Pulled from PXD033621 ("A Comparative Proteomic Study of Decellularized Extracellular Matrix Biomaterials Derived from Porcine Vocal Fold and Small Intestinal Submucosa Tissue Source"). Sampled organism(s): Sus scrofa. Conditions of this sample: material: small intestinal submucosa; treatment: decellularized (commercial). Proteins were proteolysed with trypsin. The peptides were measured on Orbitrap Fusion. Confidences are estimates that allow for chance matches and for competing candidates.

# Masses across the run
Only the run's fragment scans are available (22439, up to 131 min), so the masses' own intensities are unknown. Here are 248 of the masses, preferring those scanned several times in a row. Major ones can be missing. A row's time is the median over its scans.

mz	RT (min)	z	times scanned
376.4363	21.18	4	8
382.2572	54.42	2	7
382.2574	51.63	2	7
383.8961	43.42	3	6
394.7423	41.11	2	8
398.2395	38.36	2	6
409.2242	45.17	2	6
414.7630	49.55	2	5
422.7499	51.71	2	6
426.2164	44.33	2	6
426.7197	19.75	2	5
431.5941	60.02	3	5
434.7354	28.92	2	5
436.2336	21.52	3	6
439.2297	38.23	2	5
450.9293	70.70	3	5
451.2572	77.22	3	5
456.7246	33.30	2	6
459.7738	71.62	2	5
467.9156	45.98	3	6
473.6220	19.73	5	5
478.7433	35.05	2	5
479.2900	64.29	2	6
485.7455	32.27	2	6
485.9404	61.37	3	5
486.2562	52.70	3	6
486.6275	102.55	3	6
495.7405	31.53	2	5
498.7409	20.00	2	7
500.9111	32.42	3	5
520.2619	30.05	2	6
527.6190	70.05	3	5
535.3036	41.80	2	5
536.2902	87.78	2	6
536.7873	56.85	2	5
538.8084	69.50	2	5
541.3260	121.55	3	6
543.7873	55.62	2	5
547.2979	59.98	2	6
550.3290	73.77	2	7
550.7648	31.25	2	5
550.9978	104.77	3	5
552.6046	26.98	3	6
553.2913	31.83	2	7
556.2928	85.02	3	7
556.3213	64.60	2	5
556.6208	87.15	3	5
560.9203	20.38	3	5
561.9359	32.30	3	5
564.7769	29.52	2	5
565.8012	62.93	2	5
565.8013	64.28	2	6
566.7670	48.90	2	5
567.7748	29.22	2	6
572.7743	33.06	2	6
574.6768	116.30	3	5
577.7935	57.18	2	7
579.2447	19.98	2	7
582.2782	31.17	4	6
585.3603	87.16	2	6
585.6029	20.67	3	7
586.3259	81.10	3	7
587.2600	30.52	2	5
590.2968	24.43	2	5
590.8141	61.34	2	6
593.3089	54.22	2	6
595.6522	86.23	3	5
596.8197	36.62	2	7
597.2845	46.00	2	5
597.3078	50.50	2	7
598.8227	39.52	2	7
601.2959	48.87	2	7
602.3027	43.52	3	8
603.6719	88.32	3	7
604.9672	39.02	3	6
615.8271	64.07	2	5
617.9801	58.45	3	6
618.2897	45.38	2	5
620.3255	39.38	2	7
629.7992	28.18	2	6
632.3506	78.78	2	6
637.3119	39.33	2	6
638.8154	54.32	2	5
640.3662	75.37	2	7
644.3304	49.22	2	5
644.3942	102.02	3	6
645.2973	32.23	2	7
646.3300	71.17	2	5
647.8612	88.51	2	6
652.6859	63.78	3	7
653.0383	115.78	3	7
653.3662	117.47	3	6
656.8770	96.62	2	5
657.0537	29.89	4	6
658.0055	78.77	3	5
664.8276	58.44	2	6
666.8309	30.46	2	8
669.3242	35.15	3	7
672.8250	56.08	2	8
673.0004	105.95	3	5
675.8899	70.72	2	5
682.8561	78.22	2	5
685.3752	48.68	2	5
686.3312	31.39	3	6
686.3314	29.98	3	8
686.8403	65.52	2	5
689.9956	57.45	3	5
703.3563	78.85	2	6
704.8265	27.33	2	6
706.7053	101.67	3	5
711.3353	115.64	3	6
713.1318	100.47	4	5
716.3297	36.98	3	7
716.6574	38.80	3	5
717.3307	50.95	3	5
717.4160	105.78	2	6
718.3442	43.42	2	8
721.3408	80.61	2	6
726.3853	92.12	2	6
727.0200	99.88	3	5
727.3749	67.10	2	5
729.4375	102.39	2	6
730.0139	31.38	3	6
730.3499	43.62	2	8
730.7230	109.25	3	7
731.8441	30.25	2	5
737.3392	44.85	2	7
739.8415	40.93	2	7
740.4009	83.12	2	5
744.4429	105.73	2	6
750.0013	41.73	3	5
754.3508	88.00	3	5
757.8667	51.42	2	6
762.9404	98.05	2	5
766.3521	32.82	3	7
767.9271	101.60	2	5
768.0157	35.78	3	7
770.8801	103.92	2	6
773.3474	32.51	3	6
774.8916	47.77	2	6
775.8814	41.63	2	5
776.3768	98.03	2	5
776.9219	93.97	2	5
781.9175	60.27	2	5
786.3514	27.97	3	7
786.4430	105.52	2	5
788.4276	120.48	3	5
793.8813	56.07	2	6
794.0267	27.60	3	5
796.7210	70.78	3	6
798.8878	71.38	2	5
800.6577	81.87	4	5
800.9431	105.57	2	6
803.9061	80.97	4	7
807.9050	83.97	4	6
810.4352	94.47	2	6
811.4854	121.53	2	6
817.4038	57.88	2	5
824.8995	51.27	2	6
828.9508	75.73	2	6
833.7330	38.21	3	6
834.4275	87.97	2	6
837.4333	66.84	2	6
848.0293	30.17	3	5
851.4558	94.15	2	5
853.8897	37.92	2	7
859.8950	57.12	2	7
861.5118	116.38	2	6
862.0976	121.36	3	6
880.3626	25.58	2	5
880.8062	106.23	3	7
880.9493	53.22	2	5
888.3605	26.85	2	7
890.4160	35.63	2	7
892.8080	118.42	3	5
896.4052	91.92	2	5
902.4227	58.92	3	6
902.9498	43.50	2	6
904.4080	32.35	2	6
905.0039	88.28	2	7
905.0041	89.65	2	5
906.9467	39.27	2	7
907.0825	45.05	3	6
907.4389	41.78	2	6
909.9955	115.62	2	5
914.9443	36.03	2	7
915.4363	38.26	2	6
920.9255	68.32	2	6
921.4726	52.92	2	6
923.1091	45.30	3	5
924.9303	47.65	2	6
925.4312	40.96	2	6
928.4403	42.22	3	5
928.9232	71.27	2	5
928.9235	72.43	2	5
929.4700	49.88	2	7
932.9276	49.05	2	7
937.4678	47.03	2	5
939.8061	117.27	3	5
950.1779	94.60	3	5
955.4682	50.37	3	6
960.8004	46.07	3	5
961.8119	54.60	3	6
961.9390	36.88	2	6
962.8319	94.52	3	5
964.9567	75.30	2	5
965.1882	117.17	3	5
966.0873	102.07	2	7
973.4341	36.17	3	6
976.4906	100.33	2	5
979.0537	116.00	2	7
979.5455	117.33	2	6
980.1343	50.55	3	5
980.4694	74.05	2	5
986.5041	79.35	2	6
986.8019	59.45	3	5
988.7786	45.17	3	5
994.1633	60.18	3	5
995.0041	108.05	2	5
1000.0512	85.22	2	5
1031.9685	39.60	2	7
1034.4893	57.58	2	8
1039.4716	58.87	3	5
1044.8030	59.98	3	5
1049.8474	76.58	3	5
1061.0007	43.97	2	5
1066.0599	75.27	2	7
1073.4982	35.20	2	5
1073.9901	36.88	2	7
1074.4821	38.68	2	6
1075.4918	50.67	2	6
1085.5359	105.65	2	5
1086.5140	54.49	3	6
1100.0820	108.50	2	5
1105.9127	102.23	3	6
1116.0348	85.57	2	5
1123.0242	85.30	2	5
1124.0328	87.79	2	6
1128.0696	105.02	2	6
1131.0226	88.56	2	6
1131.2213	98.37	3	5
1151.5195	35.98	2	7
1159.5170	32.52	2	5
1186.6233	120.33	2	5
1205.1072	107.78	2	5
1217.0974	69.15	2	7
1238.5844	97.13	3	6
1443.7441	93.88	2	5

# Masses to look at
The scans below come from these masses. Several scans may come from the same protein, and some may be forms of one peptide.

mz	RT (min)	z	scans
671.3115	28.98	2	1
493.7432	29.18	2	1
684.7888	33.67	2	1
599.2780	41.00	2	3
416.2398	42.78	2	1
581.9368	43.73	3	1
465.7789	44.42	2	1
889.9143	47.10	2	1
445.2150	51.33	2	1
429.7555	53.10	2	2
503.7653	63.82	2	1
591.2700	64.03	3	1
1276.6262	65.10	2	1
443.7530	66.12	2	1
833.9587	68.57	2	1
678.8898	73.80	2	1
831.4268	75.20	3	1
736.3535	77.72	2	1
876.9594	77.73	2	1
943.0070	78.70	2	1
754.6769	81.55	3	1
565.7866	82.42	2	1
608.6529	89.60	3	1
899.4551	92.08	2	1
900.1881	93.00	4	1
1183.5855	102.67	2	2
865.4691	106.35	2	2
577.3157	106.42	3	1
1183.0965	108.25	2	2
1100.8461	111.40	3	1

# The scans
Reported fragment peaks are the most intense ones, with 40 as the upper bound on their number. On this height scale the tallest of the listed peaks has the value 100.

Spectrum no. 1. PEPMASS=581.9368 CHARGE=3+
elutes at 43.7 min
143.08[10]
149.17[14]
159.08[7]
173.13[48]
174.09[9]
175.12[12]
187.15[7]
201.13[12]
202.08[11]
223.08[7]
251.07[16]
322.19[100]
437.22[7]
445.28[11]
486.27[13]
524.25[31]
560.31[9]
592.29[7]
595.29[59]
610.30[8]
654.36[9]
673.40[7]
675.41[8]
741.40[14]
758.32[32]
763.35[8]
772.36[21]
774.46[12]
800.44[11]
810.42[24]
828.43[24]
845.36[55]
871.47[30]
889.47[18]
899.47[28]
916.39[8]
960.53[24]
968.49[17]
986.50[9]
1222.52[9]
Possible sequences:
1. SLERPASSASM[+31.9898]ASDFR: 0.90
Matched peaks:
175.12 y1
322.19 y2
437.22 y3
524.25 y4
595.29 y5
758.32 y6
845.36 y7
916.39 y8
772.36 y14^2+
201.13 b2
486.27 b4
654.36 b6
741.40 b7
828.43 b8
899.47 b9
986.50 b10
763.35 y14-H2O^2+
810.42 b8-H2O
968.49 b10-H2O
173.13 a2
800.44 a8
871.47 a9
159.08 internal AS
223.08 internal SM[+31.9898]-CO
251.07 internal SM[+31.9898]

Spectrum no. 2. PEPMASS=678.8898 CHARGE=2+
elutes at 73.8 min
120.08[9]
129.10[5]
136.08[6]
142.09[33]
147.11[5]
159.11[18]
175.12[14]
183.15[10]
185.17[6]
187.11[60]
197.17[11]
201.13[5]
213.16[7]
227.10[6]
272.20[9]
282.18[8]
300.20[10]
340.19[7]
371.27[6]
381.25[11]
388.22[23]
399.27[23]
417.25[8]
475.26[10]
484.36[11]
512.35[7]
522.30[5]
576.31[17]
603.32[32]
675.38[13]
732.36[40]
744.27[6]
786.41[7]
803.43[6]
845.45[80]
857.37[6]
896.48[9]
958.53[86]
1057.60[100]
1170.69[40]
Possible sequences:
1. K[+58.0055]LVILEGELER: 0.75
2. another sequence or form: 0.25
Matched peaks:
175.12 y1
417.25 y3
603.32 y5
732.36 y6
845.45 y7
958.53 y8
1057.60 y9
1170.69 y10
300.20 b2
399.27 b3
512.35 b4
282.18 b2-H2O
381.25 b3-H2O
159.11 a1
272.20 a2
371.27 a3
484.36 a4
185.17 internal LV-CO
213.16 internal LV

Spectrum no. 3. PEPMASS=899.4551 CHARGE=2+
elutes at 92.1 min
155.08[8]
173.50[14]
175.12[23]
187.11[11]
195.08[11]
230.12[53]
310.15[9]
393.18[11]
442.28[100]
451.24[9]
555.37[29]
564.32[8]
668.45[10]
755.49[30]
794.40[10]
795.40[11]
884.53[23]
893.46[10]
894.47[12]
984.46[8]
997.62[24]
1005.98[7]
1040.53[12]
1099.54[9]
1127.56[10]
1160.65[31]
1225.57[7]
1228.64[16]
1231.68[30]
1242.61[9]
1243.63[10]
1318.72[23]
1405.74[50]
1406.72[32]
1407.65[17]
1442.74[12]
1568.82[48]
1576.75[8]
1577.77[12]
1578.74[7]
Possible sequences:
1. TQYSSAM[+31.9898]LESLLPGIR: 0.90
Matched peaks:
175.12 y1
442.28 y4
555.37 y5
668.45 y6
755.49 y7
884.53 y8
997.62 y9
1160.65 y10
1231.68 y11
1318.72 y12
1405.74 y13
1568.82 y14
230.12 b2
393.18 b3
1225.57 b11-H2O
155.08 internal PG

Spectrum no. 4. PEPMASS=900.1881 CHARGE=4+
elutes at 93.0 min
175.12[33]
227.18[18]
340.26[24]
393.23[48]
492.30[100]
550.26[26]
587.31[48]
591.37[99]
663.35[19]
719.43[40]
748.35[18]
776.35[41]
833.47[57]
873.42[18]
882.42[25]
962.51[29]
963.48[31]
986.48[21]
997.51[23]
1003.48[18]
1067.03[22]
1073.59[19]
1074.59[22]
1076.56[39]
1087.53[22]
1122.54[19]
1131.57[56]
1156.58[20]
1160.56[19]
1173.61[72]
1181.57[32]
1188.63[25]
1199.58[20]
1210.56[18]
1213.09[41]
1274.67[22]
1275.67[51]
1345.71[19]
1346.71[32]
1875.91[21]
Possible sequences:
1. FSQM[+31.9898]LHPIFEEASNVIKEEYPNENQVVFAR: 0.35
2. another sequence or form: 0.65
Matched peaks:
175.12 y1
393.23 y3
492.30 y4
591.37 y5
719.43 y6
833.47 y7
962.51 y8
1076.56 y9
1173.61 y10
587.31 y10^2+
776.35 b6
873.42 b7
986.48 b8
1875.91 b16
1067.03 b18^2+
1131.57 b19^2+
1213.09 b20^2+
1156.58 y10-NH3
1122.54 b19-H2O^2+
748.35 a6
550.26 internal KEEY

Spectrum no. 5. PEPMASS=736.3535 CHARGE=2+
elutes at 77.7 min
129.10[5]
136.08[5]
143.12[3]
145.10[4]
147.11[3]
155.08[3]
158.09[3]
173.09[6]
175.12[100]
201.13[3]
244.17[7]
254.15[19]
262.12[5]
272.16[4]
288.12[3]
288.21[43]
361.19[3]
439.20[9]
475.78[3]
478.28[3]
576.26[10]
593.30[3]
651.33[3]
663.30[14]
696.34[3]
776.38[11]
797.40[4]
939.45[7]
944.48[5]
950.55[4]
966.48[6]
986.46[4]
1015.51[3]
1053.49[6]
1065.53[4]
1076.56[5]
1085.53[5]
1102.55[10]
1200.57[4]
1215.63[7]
Possible sequences:
1. ATVFNYLSHC[+47.9847]IR: 0.90
Matched peaks:
175.12 y1
288.21 y2
439.20 y3
576.26 y4
663.30 y5
776.38 y6
939.45 y7
1053.49 y8
1200.57 y9
173.09 b2
272.16 b3
696.34 b6
158.09 y1-NH3
155.08 b2-H2O
254.15 b3-H2O
1015.51 b9-H2O
145.10 a2
244.17 a3
201.13 internal TV
262.12 internal FN
361.19 internal VFN
136.08 immonium Y

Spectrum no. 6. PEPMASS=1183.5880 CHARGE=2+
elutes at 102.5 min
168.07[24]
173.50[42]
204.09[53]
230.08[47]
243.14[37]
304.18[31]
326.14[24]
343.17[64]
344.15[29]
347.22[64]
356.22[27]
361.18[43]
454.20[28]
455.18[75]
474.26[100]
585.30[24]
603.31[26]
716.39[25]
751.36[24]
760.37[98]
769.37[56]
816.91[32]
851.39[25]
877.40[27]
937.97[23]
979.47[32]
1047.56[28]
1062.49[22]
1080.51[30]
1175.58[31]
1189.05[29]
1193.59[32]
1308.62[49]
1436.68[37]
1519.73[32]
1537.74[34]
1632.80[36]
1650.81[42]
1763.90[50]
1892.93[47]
Possible sequences:
1. EENVEIHQTLDQTLLELNN[+0.9840]L: 0.80
2. EENVEIHQTLDQTLLELN[+0.9840]NL: 0.20
The peaks do not settle the modification site.
Matched peaks, assuming the first:
361.18 y3
474.26 y4
603.31 y5
716.39 y6
851.39 b7
979.47 b8
1080.51 b9
1193.59 b10
1308.62 b11
1436.68 b12
1537.74 b13
769.37 b13^2+
1650.81 b14
1763.90 b15
1892.93 b16
343.17 y3-H2O
344.15 y3-NH3
585.30 y5-H2O
454.20 b4-H2O
455.18 b4-NH3
1062.49 b9-H2O
1175.58 b10-H2O
1519.73 b13-H2O
760.37 b13-H2O^2+
1632.80 b14-H2O
816.91 b14-H2O^2+
937.97 b16-H2O^2+
230.08 internal NN[+0.9840]
243.14 internal EI
356.22 internal LLE

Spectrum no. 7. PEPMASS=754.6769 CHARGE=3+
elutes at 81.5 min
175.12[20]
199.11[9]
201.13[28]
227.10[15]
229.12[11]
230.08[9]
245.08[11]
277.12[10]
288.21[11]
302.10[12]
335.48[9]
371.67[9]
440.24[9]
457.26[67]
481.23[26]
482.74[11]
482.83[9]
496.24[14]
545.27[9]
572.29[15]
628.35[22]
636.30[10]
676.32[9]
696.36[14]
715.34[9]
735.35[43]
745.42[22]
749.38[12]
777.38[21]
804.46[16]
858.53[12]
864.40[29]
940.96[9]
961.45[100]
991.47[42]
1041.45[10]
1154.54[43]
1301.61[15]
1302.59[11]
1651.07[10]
Possible sequences:
1. IM[+31.9898]YSHLVDYFPEYDGPQR: 0.85
2. another sequence or form: 0.15
Matched peaks:
175.12 y1
457.26 y4
572.29 y5
735.35 y6
864.40 y7
961.45 y8
481.23 y8^2+
636.30 y10^2+
277.12 b2
991.47 b8
496.24 b8^2+
1154.54 b9
1301.61 b10
199.11 internal PE-CO
227.10 internal PE

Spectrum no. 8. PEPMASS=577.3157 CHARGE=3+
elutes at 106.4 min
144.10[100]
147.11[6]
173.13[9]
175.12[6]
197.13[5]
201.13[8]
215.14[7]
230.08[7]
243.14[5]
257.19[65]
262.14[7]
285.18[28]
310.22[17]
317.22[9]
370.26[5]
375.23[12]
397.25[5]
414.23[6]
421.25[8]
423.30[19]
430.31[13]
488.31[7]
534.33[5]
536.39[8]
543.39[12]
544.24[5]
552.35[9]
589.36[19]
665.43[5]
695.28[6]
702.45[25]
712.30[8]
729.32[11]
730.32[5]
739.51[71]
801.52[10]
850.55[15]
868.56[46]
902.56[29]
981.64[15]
Possible sequences:
1. DNSQVNAVTVLTLLDK: 0.99
Matched peaks:
147.11 y1
262.14 y2
375.23 y3
488.31 y4
589.36 y5
702.45 y6
801.52 y7
902.56 y8
230.08 b2
544.24 b5
729.32 b7
712.30 b7-NH3

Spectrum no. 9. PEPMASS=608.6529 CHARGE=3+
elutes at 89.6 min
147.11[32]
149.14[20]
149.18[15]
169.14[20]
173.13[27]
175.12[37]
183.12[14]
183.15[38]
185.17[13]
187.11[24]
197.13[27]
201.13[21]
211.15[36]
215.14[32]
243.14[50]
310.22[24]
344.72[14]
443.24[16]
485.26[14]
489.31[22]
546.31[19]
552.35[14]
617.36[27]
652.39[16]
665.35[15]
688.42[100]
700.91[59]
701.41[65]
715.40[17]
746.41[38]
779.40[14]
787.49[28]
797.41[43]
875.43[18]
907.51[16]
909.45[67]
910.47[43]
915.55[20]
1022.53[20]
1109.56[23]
Possible sequences:
1. IEVPLYSLM[+31.9898]EQTQLK: 0.90
Matched peaks:
147.11 y1
489.31 y4
617.36 y5
746.41 y6
909.45 y7
1022.53 y8
1109.56 y9
243.14 b2
552.35 b5
715.40 b6
215.14 a2
310.22 internal VPL

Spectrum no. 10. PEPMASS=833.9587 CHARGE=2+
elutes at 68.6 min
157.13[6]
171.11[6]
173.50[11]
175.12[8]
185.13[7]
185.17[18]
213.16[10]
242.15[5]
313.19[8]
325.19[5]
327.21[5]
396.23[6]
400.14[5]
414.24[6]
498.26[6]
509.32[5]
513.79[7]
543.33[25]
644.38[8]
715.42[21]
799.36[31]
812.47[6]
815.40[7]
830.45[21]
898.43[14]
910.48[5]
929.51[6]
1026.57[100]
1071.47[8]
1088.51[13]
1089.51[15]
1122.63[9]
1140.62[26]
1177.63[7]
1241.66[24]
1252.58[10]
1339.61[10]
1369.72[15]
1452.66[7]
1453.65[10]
Possible sequences:
1. ALIGATNPVDATPGTIR: 0.99
Matched peaks:
175.12 y1
543.33 y5
644.38 y6
715.42 y7
830.45 y8
929.51 y9
1026.57 y10
513.79 y10^2+
1140.62 y11
1241.66 y12
1369.72 y14
185.13 b2
509.32 b6-H2O
157.13 a2
171.11 internal IG
242.15 internal IGA

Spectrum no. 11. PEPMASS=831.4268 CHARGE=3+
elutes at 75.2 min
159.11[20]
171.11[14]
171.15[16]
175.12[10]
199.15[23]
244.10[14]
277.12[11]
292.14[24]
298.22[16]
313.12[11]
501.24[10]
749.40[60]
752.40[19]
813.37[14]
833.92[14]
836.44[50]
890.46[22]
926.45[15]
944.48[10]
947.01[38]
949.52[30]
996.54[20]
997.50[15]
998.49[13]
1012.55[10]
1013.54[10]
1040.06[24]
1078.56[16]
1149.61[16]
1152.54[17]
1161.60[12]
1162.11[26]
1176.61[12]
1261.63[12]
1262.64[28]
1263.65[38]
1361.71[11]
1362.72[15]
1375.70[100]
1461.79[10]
Possible sequences:
1. AVDQSVLLM[+31.9898]KPEAELSPQSVYR: 0.90
Matched peaks:
175.12 y1
749.40 y6
836.44 y7
949.52 y8
1078.56 y9
1149.61 y10
1375.70 y12
752.40 y13^2+
833.92 y14^2+
890.46 y15^2+
947.01 y16^2+
996.54 y17^2+
1040.06 y18^2+
1161.60 y20^2+
171.11 b2
501.24 b5
1261.63 y11-NH3
244.10 internal DQ
277.12 internal LM[+31.9898]
292.14 internal M[+31.9898]K
1162.11 y20^2+ isotope

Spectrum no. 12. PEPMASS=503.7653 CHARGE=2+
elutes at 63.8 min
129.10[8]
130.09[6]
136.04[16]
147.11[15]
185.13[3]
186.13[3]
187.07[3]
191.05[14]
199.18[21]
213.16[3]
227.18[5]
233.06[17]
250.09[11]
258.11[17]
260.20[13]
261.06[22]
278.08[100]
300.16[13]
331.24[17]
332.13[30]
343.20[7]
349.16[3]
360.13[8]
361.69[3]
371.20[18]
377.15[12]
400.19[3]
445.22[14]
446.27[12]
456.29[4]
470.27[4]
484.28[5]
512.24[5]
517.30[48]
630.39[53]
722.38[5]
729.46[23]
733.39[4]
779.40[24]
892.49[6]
Possible sequences:
1. M[+31.9898]NVLADALK: 0.85
2. another sequence or form: 0.15
Matched peaks:
147.11 y1
260.20 y2
331.24 y3
446.27 y4
517.30 y5
630.39 y6
729.46 y7
278.08 b2
377.15 b3
129.10 y1-H2O
130.09 y1-NH3
261.06 b2-NH3
360.13 b3-NH3
136.04 a1
250.09 a2
349.16 a3
185.13 internal LA
187.07 internal AD
213.16 internal VL
258.11 internal ADA
300.16 internal LAD
371.20 internal LADA

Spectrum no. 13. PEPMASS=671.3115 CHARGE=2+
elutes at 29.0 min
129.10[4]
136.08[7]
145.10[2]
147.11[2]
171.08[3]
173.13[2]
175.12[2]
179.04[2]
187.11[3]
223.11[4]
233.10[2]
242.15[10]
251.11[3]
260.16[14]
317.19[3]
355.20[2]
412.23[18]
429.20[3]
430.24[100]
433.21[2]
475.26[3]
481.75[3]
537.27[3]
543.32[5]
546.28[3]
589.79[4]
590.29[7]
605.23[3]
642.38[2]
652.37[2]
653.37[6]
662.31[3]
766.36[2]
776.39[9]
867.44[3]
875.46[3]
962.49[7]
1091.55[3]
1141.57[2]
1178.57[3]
Possible sequences:
1. YSESVK[+58.0055]DAQEK: 0.75
2. another sequence or form: 0.25
Matched peaks:
147.11 y1
475.26 y4
590.29 y5
776.39 y6
875.46 y7
962.49 y8
481.75 y8^2+
1091.55 y9
546.28 y9^2+
1178.57 y10
589.79 y10^2+
251.11 b2
129.10 y1-H2O
537.27 y9-H2O^2+
233.10 b2-H2O
223.11 a2
662.31 p-H2O^2+
136.08 immonium Y

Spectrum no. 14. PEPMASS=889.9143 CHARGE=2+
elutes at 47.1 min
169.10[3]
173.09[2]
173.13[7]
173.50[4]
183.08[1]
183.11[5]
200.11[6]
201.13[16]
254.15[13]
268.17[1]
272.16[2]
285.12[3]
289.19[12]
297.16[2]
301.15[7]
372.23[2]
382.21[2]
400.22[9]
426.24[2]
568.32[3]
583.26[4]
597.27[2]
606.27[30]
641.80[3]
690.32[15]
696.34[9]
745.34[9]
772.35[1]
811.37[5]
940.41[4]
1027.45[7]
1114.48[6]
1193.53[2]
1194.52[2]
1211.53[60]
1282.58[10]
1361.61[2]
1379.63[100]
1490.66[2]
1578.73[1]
Possible sequences:
1. VTAQPAPSSEDLSM[+31.9898]ASR: 0.85
2. another sequence or form: 0.15
Matched peaks:
583.26 y5
696.34 y6
811.37 y7
940.41 y8
1027.45 y9
1114.48 y10
1211.53 y11
606.27 y11^2+
1282.58 y12
641.80 y12^2+
1379.63 y13
690.32 y13^2+
1578.73 y15
201.13 b2
272.16 b3
400.22 b4
568.32 b6
1193.53 y11-H2O
1194.52 y11-NH3
597.27 y11-H2O^2+
1361.61 y13-H2O
1490.66 y14-NH3
745.34 y14-H2O^2+
183.11 b2-H2O
254.15 b3-H2O
382.21 b4-H2O
173.13 a2
372.23 a4
169.10 internal PA
173.09 internal TA
200.11 internal AQ
297.16 internal AQP
301.15 internal TAQ

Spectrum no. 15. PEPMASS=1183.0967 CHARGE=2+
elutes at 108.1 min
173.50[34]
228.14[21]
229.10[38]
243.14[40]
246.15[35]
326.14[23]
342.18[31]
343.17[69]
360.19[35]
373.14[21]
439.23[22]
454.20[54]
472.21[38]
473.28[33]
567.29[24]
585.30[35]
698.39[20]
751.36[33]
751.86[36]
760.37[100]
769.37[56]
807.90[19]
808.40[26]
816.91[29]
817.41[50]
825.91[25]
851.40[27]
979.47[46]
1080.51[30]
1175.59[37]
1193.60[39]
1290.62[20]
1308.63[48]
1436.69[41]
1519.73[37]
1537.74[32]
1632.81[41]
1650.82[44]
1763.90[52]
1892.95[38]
Possible sequences:
1. EENVEIHQTLDQTLLELNNL: 0.98
Matched peaks:
246.15 y2
360.19 y3
473.28 y4
373.14 b3
472.21 b4
851.40 b7
979.47 b8
1080.51 b9
1193.60 b10
1308.63 b11
1436.69 b12
1537.74 b13
769.37 b13^2+
1650.82 b14
825.91 b14^2+
1763.90 b15
1892.95 b16
228.14 y2-H2O
342.18 y3-H2O
343.17 y3-NH3
585.30 y5-NH3
698.39 y6-NH3
454.20 b4-H2O
1175.59 b10-H2O
1290.62 b11-H2O
1519.73 b13-H2O
760.37 b13-H2O^2+
1632.81 b14-H2O
816.91 b14-H2O^2+
229.10 internal NN
243.14 internal EI
817.41 b14-H2O^2+ isotope

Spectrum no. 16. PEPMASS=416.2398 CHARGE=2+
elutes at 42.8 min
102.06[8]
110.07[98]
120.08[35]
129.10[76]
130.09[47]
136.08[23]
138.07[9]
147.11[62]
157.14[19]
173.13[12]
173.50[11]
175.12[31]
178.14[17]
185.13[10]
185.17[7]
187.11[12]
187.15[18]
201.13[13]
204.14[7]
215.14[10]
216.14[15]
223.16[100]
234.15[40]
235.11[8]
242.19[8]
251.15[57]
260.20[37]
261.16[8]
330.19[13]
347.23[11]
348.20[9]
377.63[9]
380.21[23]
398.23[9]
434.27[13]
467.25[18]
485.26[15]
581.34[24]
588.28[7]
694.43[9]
Possible sequences:
1. HIFSLSK: 0.99
Matched peaks:
147.11 y1
234.15 y2
347.23 y3
434.27 y4
581.34 y5
694.43 y6
251.15 b2
398.23 b3
485.26 b4
129.10 y1-H2O
130.09 y1-NH3
216.14 y2-H2O
380.21 b3-H2O
467.25 b4-H2O
223.16 a2
173.13 internal SL-CO
201.13 internal SL
235.11 internal FS
261.16 internal IF
330.19 internal IFS-H2O
348.20 internal IFS
110.07 immonium H
120.08 immonium F

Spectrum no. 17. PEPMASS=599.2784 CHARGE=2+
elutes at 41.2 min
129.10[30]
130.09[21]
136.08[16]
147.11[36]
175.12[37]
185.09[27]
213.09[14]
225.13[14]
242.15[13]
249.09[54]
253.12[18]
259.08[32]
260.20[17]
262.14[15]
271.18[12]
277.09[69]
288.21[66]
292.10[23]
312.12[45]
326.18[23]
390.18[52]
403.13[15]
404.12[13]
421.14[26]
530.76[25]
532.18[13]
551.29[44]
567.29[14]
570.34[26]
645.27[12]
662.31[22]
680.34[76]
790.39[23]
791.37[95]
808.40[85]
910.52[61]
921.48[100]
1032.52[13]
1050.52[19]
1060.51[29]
Possible sequences:
1. M[+15.9949]EIQEM[+31.9898]QLK: 0.45
2. M[+15.9949]ELQEM[+31.9898]QLK: 0.45
The sequence fits with Ile and with Leu.
Matched peaks, assuming the first:
147.11 y1
260.20 y2
551.29 y4
680.34 y5
808.40 y6
921.48 y7
1050.52 y8
277.09 b2
390.18 b3
129.10 y1-H2O
130.09 y1-NH3
790.39 y6-H2O
791.37 y6-NH3
1032.52 y8-H2O
213.09 b2-CH4SO
259.08 b2-H2O
326.18 b3-CH4SO
249.09 a2
567.29 p-CH4SO^2+
242.15 internal IQ
292.10 internal M[+31.9898]Q
403.13 internal QEM[+31.9898]-H2O
421.14 internal QEM[+31.9898]

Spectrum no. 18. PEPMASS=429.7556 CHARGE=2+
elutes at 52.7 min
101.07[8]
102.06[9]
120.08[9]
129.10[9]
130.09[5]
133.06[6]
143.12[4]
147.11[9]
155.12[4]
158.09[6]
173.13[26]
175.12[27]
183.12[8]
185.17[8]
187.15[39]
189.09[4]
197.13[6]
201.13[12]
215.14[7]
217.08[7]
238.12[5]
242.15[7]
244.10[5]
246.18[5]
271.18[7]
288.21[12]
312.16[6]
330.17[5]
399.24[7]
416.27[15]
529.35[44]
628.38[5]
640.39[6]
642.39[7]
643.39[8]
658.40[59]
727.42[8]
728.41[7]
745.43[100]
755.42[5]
Possible sequences:
1. LSELQLR: 0.99
Matched peaks:
175.12 y1
288.21 y2
416.27 y3
529.35 y4
658.40 y5
745.43 y6
201.13 b2
330.17 b3
158.09 y1-NH3
271.18 y2-NH3
399.24 y3-NH3
640.39 y5-H2O
727.42 y6-H2O
183.12 b2-H2O
312.16 b3-H2O
173.13 a2
189.09 internal SE-CO
217.08 internal SE
242.15 internal LQ
101.07 immonium Q
102.06 immonium E

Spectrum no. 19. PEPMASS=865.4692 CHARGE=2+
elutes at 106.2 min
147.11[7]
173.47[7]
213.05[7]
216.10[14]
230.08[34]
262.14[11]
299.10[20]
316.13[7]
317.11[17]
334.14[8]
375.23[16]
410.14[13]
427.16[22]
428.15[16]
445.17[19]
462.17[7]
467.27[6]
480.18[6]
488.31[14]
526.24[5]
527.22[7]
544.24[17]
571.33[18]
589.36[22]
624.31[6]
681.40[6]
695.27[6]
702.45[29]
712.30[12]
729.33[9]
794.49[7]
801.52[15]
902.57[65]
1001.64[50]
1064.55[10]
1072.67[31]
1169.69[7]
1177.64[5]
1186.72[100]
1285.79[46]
The same neutral mass as scan 8, at another charge and at about the same time. The peaks in common include that scan's y1, y2, y3, y4, y5, y6, y7 and y8.
Possible sequences:
1. DNSQVNAVTVLTLLDK: 0.99
Matched peaks:
147.11 y1
262.14 y2
375.23 y3
488.31 y4
589.36 y5
702.45 y6
801.52 y7
902.57 y8
1001.64 y9
1072.67 y10
1186.72 y11
1285.79 y12
230.08 b2
317.11 b3
445.17 b4
544.24 b5
729.33 b7
1169.69 y11-NH3
213.05 b2-NH3
299.10 b3-H2O
427.16 b4-H2O
428.15 b4-NH3
527.22 b5-NH3
712.30 b7-NH3
216.10 internal SQ

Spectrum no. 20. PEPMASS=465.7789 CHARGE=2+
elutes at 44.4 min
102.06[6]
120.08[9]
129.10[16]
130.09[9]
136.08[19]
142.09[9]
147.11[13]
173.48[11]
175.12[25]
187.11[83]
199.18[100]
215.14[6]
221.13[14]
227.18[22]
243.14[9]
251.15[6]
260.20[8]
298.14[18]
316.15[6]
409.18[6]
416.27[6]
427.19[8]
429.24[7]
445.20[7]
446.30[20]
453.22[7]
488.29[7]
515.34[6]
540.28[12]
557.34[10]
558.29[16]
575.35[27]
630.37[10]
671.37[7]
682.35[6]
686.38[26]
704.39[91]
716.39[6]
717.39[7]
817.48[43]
Possible sequences:
1. LLEEK[+58.0055]LK: 0.75
2. another sequence or form: 0.25
Matched peaks:
147.11 y1
260.20 y2
446.30 y3
575.35 y4
704.39 y5
817.48 y6
227.18 b2
671.37 b5
129.10 y1-H2O
130.09 y1-NH3
557.34 y4-H2O
686.38 y5-H2O
199.18 a2
215.14 internal LE-CO
243.14 internal LE
298.14 internal EK[+58.0055]-H2O
316.15 internal EK[+58.0055]
427.19 internal EEK[+58.0055]-H2O
429.24 internal EK[+58.0055]L
445.20 internal EEK[+58.0055]
558.29 internal LEEK[+58.0055]
102.06 immonium E

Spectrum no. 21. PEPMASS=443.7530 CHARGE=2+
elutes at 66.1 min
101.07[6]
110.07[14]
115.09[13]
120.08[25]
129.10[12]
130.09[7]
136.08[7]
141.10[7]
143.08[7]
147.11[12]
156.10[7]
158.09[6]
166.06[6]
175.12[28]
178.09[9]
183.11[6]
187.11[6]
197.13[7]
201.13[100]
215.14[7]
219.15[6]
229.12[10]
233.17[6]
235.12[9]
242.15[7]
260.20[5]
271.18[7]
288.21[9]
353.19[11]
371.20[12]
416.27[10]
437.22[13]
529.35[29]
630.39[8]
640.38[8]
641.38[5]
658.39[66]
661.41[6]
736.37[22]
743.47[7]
Possible sequences:
1. DIELQIR: 0.85
2. another sequence or form: 0.15
Matched peaks:
175.12 y1
288.21 y2
416.27 y3
529.35 y4
658.39 y5
229.12 b2
158.09 y1-NH3
271.18 y2-NH3
640.38 y5-H2O
201.13 a2
242.15 internal LQ
353.19 internal ELQ-H2O
371.20 internal ELQ
101.07 immonium Q

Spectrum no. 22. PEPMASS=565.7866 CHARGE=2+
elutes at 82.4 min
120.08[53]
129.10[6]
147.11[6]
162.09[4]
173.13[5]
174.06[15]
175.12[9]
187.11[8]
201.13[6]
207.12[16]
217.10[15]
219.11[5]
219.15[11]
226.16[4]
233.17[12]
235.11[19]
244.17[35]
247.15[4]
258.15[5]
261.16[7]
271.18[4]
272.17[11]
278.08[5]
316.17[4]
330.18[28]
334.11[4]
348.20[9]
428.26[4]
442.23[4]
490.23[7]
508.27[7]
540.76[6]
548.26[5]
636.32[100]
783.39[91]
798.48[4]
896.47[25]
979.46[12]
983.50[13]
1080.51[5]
Possible sequences:
1. FSLFAGGM[+31.9898]LR: 0.85
2. another sequence or form: 0.15
Matched peaks:
175.12 y1
508.27 y4
636.32 y6
783.39 y7
896.47 y8
983.50 y9
235.11 b2
348.20 b3
271.18 y2-NH3
548.26 y5-NH3
217.10 b2-H2O
330.18 b3-H2O
207.12 a2
173.13 internal SL-CO
201.13 internal SL
219.11 internal FA
233.17 internal LF-CO
261.16 internal LF
278.08 internal GGM[+31.9898]
120.08 immonium F

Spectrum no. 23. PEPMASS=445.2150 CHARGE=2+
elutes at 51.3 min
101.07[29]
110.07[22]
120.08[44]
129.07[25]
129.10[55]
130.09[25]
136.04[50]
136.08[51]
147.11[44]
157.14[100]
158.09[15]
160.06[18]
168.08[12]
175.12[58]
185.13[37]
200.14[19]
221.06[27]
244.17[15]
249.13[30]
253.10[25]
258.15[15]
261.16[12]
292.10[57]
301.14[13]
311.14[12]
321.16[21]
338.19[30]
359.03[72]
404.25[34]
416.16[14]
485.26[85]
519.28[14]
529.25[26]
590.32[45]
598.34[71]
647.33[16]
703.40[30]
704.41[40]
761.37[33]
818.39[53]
Possible sequences:
1. AGM[+31.9898]IFYR: 0.90
Matched peaks:
175.12 y1
338.19 y2
485.26 y3
598.34 y4
761.37 y5
818.39 y6
129.07 b2
292.10 b3
158.09 y1-NH3
321.16 y2-NH3
101.07 a2
221.06 internal GM[+31.9898]
261.16 internal IF
311.14 internal FY
120.08 immonium F
136.08 immonium Y

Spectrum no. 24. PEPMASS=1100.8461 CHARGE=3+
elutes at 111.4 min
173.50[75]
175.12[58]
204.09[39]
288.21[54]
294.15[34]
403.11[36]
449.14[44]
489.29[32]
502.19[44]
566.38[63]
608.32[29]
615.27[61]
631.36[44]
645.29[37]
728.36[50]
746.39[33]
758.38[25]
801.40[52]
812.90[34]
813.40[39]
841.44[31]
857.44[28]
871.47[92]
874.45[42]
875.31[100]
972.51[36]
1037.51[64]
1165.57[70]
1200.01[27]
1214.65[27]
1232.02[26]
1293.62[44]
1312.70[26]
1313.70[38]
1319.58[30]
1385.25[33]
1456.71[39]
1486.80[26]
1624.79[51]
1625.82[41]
Possible sequences:
1. DGDDVIIIGVFNSESDPAYQQYQDAANSLR: 0.99
Matched peaks:
175.12 y1
288.21 y2
489.29 y4
631.36 y6
746.39 y7
874.45 y8
1037.51 y9
1165.57 y10
1293.62 y11
1456.71 y12
1624.79 y14
812.90 y14^2+
403.11 b4
502.19 b5
615.27 b6
728.36 b7
841.44 b8
857.44 y8-NH3

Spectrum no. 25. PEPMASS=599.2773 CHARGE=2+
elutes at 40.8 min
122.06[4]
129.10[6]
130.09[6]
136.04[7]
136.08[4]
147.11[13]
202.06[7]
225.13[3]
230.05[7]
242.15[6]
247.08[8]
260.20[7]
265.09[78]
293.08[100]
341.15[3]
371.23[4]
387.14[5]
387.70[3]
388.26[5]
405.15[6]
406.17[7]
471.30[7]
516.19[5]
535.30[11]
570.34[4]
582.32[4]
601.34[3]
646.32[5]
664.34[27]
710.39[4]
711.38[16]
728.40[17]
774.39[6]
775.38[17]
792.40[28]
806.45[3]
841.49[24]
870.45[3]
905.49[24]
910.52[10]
Possible sequences:
1. M[+31.9898]EIQEM[+15.9949]QLK: 0.45
2. M[+31.9898]ELQEM[+15.9949]QLK: 0.45
3. another sequence or form: 0.10
The sequence fits with Ile and with Leu.
Matched peaks, assuming the first:
147.11 y1
260.20 y2
388.26 y3
535.30 y4
664.34 y5
792.40 y6
905.49 y7
293.08 b2
406.17 b3
129.10 y1-H2O
130.09 y1-NH3
371.23 y3-NH3
471.30 y4-CH4SO
728.40 y6-CH4SO
774.39 y6-H2O
775.38 y6-NH3
387.70 y6-H2O^2+
841.49 y7-CH4SO
136.04 a1
265.09 a2
242.15 internal IQ
387.14 internal QEM[+15.9949]-H2O
405.15 internal QEM[+15.9949]

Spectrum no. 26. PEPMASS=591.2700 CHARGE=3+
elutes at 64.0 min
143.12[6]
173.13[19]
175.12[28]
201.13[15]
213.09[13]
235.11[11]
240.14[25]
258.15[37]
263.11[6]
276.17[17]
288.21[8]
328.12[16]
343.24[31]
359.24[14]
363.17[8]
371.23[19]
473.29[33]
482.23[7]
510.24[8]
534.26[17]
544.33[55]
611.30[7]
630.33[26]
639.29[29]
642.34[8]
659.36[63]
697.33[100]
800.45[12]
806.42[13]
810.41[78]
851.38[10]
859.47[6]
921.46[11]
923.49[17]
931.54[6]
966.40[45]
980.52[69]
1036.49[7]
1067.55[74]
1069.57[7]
Possible sequences:
1. KFAM[+31.9898]EPDDFDANALR: 0.85
2. another sequence or form: 0.15
Matched peaks:
175.12 y1
288.21 y2
359.24 y3
473.29 y4
544.33 y5
659.36 y6
806.42 y7
921.46 y8
1036.49 y9
276.17 b2
510.24 b4
639.29 b5
851.38 b7
966.40 b8
642.34 y6-NH3
328.12 internal PDD

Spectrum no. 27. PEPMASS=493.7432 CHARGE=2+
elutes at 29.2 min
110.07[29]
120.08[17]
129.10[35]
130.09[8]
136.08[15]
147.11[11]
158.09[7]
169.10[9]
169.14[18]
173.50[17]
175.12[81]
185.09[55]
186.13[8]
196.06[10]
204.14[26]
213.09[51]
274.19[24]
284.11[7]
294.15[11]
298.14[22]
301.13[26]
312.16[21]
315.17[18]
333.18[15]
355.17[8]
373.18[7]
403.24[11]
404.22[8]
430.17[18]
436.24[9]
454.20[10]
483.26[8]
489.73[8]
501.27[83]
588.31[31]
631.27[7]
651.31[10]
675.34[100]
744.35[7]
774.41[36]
Possible sequences:
1. DPVSSPAEGK: 0.99
Matched peaks:
147.11 y1
204.14 y2
333.18 y3
404.22 y4
501.27 y5
588.31 y6
675.34 y7
774.41 y8
436.24 y9^2+
213.09 b2
312.16 b3
129.10 y1-H2O
130.09 y1-NH3
186.13 y2-H2O
315.17 y3-H2O
483.26 y5-H2O
294.15 b3-H2O
185.09 a2
169.10 internal PA
298.14 internal PAE
355.17 internal PAEG

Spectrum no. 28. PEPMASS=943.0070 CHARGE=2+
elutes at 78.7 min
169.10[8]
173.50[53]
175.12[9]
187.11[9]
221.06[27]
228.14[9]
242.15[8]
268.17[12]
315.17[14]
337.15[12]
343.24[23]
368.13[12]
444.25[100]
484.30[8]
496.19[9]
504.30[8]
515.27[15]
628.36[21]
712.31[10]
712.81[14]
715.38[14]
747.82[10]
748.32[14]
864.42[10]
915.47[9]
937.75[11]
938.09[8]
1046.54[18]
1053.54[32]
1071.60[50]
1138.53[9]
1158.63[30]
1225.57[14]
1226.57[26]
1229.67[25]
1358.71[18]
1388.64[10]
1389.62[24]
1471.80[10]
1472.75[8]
Possible sequences:
1. VSVQLEASPAFQAIPAEK: 0.90
Matched peaks:
444.25 y4
1071.60 y10
1158.63 y11
1229.67 y12
1358.71 y13
1471.80 y14
187.11 b2
169.10 b2-H2O
268.17 b3-H2O
315.17 internal SVQ
515.27 internal PAFQA

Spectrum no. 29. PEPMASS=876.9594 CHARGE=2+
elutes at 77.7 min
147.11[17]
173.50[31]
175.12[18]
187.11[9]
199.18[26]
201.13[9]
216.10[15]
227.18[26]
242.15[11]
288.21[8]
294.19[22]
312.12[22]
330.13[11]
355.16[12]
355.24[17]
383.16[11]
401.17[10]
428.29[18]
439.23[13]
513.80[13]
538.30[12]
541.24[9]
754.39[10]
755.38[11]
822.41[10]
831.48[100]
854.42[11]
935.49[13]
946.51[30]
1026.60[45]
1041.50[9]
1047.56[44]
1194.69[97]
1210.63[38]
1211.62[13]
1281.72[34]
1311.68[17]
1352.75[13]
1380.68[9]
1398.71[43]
Possible sequences:
1. ILQSTYTDPNNLVFK: 0.99
Matched peaks:
147.11 y1
294.19 y2
831.48 y7
946.51 y8
1047.56 y9
1210.63 y10
1311.68 y11
1398.71 y12
227.18 b2
355.24 b3
199.18 a2
216.10 internal QS
242.15 internal LQ
439.23 internal PNNL

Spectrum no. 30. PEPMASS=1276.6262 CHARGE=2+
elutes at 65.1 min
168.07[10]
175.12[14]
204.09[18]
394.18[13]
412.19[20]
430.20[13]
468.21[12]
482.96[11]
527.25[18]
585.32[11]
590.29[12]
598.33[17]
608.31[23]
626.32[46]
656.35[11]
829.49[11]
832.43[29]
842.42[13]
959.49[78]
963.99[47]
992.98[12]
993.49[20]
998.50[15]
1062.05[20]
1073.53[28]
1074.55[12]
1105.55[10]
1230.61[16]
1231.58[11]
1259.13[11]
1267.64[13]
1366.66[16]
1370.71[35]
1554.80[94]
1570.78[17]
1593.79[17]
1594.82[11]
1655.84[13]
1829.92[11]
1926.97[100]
Possible sequences:
1. PASSSPVPSSTPSPSLNPGSTEEAIR: 0.90
Matched peaks:
175.12 y1
959.49 y9
1073.53 y10
1370.71 y13
1554.80 y15
1655.84 y16
1829.92 y18
1926.97 y19
963.99 y19^2+
1062.05 y21^2+
1105.55 y22^2+
430.20 b5
527.25 b6
626.32 b7
998.50 b11
1366.66 b15
1593.79 b17
412.19 b5-H2O
608.31 b7-H2O
598.33 a7
1267.64 p-H2O^2+

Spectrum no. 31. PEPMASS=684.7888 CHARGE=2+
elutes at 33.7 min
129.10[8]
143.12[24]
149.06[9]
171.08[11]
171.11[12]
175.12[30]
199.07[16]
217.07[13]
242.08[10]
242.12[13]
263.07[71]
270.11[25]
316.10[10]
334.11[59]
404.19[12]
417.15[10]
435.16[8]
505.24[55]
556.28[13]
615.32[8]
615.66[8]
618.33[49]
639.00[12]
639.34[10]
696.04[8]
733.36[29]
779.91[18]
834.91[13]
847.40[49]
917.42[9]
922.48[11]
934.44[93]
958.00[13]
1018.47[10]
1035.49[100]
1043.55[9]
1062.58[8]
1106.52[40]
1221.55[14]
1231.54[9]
Possible sequences:
1. M[+15.9949]DATSNDITNDR: 0.99
Matched peaks:
175.12 y1
404.19 y3
505.24 y4
618.33 y5
733.36 y6
847.40 y7
934.44 y8
1035.49 y9
1106.52 y10
1221.55 y11
263.07 b2
334.11 b3
435.16 b4
917.42 y8-NH3
199.07 b2-CH4SO
270.11 b3-CH4SO
316.10 b3-H2O
417.15 b4-H2O

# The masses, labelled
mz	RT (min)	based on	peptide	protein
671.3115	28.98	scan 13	YSESVK[+58.0055]DAQEK (uncertain)	Tropomyosin alpha-4 chain (A0A481CYG3), if the peptide is right
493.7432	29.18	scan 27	DPVSSPAEGK	Serum deprivation-response protein (A0A8D0IRC1)
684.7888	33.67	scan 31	M[+15.9949]DATSNDITNDR	Protein disulfide-isomerase (A0A8D0U721)
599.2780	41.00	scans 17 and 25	M[+15.9949]EIQEM[+31.9898]QLK (I or L uncertain)	Tropomyosin alpha-4 chain (A0A481CYG3)
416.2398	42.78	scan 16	HIFSLSK	PZP
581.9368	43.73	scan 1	SLERPASSASM[+31.9898]ASDFR	Sorbin and SH3 domain-containing protein 2 (A0A8D0NNP4)
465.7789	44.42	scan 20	LLEEK[+58.0055]LK (uncertain)	Tropomyosin alpha-4 chain (A0A481CYG3), if the peptide is right
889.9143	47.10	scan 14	VTAQPAPSSEDLSM[+31.9898]ASR	PZP
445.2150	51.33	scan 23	AGM[+31.9898]IFYR	SHMT1
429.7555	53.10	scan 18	LSELQLR	TMED9
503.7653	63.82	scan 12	M[+31.9898]NVLADALK	RPS15A
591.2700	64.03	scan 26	KFAM[+31.9898]EPDDFDANALR	Protein disulfide-isomerase (A0A8D0U721)
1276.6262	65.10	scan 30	PASSSPVPSSTPSPSLNPGSTEEAIR	Serum deprivation-response protein (A0A8D0IRC1)
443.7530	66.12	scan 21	DIELQIR	-
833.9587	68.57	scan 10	ALIGATNPVDATPGTIR	a variant or close relative of NME2
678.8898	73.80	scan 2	K[+58.0055]LVILEGELER (uncertain)	Tropomyosin alpha-4 chain (A0A481CYG3), if the peptide is right
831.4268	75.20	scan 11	AVDQSVLLM[+31.9898]KPEAELSPQSVYR	PZP
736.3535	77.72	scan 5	ATVFNYLSHC[+47.9847]IR	PZP
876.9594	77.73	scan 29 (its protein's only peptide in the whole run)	ILQSTYTDPNNLVFK	MGAM (rests on one peptide)
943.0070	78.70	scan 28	VSVQLEASPAFQAIPAEK	a variant or close relative of PZP
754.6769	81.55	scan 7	IM[+31.9898]YSHLVDYFPEYDGPQR	GNAQ
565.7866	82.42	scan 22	FSLFAGGM[+31.9898]LR	TMED9
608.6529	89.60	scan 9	IEVPLYSLM[+31.9898]EQTQLK	HSPH1
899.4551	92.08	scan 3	TQYSSAM[+31.9898]LESLLPGIR	NPEPPS
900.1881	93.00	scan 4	FSQM[+31.9898]LHPIFEEASNVIKEEYPNENQVVFAR (only a guess)	Endoplasmic reticulum resident protein 44 (A0A8D1ZJX5), if the peptide is right
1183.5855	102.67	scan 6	EENVEIHQTLDQTLLELNN[+0.9840]L (site uncertain)	Tropomyosin alpha-4 chain (A0A481CYG3)
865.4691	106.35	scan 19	DNSQVNAVTVLTLLDK	Serum deprivation-response protein (A0A8D0IRC1)
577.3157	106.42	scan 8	DNSQVNAVTVLTLLDK	Serum deprivation-response protein (A0A8D0IRC1)
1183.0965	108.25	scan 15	EENVEIHQTLDQTLLELNNL	Tropomyosin alpha-4 chain (A0A481CYG3)
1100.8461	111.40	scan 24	DGDDVIIIGVFNSESDPAYQQYQDAANSLR	Protein disulfide-isomerase (A0A8D0U721)

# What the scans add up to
- Scans 5, 11, 14, 16 and 28: 5 peptides of PZP alpha-2-macroglobulin like (PZP, A0A8D0PV72) or of its close relatives.
- Scans 6, 15, 17 and 25: 2 peptides of Tropomyosin alpha-4 chain (A0A481CYG3). These scans cover residues 198-206 and 322-341 of its 341 residues. Scans 2, 13 and 20 may belong here too.
- Scans 8, 19, 27 and 30: 3 peptides of Serum deprivation-response protein (A0A8D0IRC1). These scans cover residues 23-64 and 174-183 of its 424 residues.
- Scans 18 and 22: 2 peptides of Beta-1,4-galactosyltransferase 7 (TMED9, A0A8D1JG30). These scans cover residues 129-138 and 161-167 of its 235 residues.
- Scans 24, 26 and 31: 3 peptides of Protein disulfide-isomerase (A0A8D0U721). These scans cover residues 348-377, 531-545 and 629-640 of its 691 residues.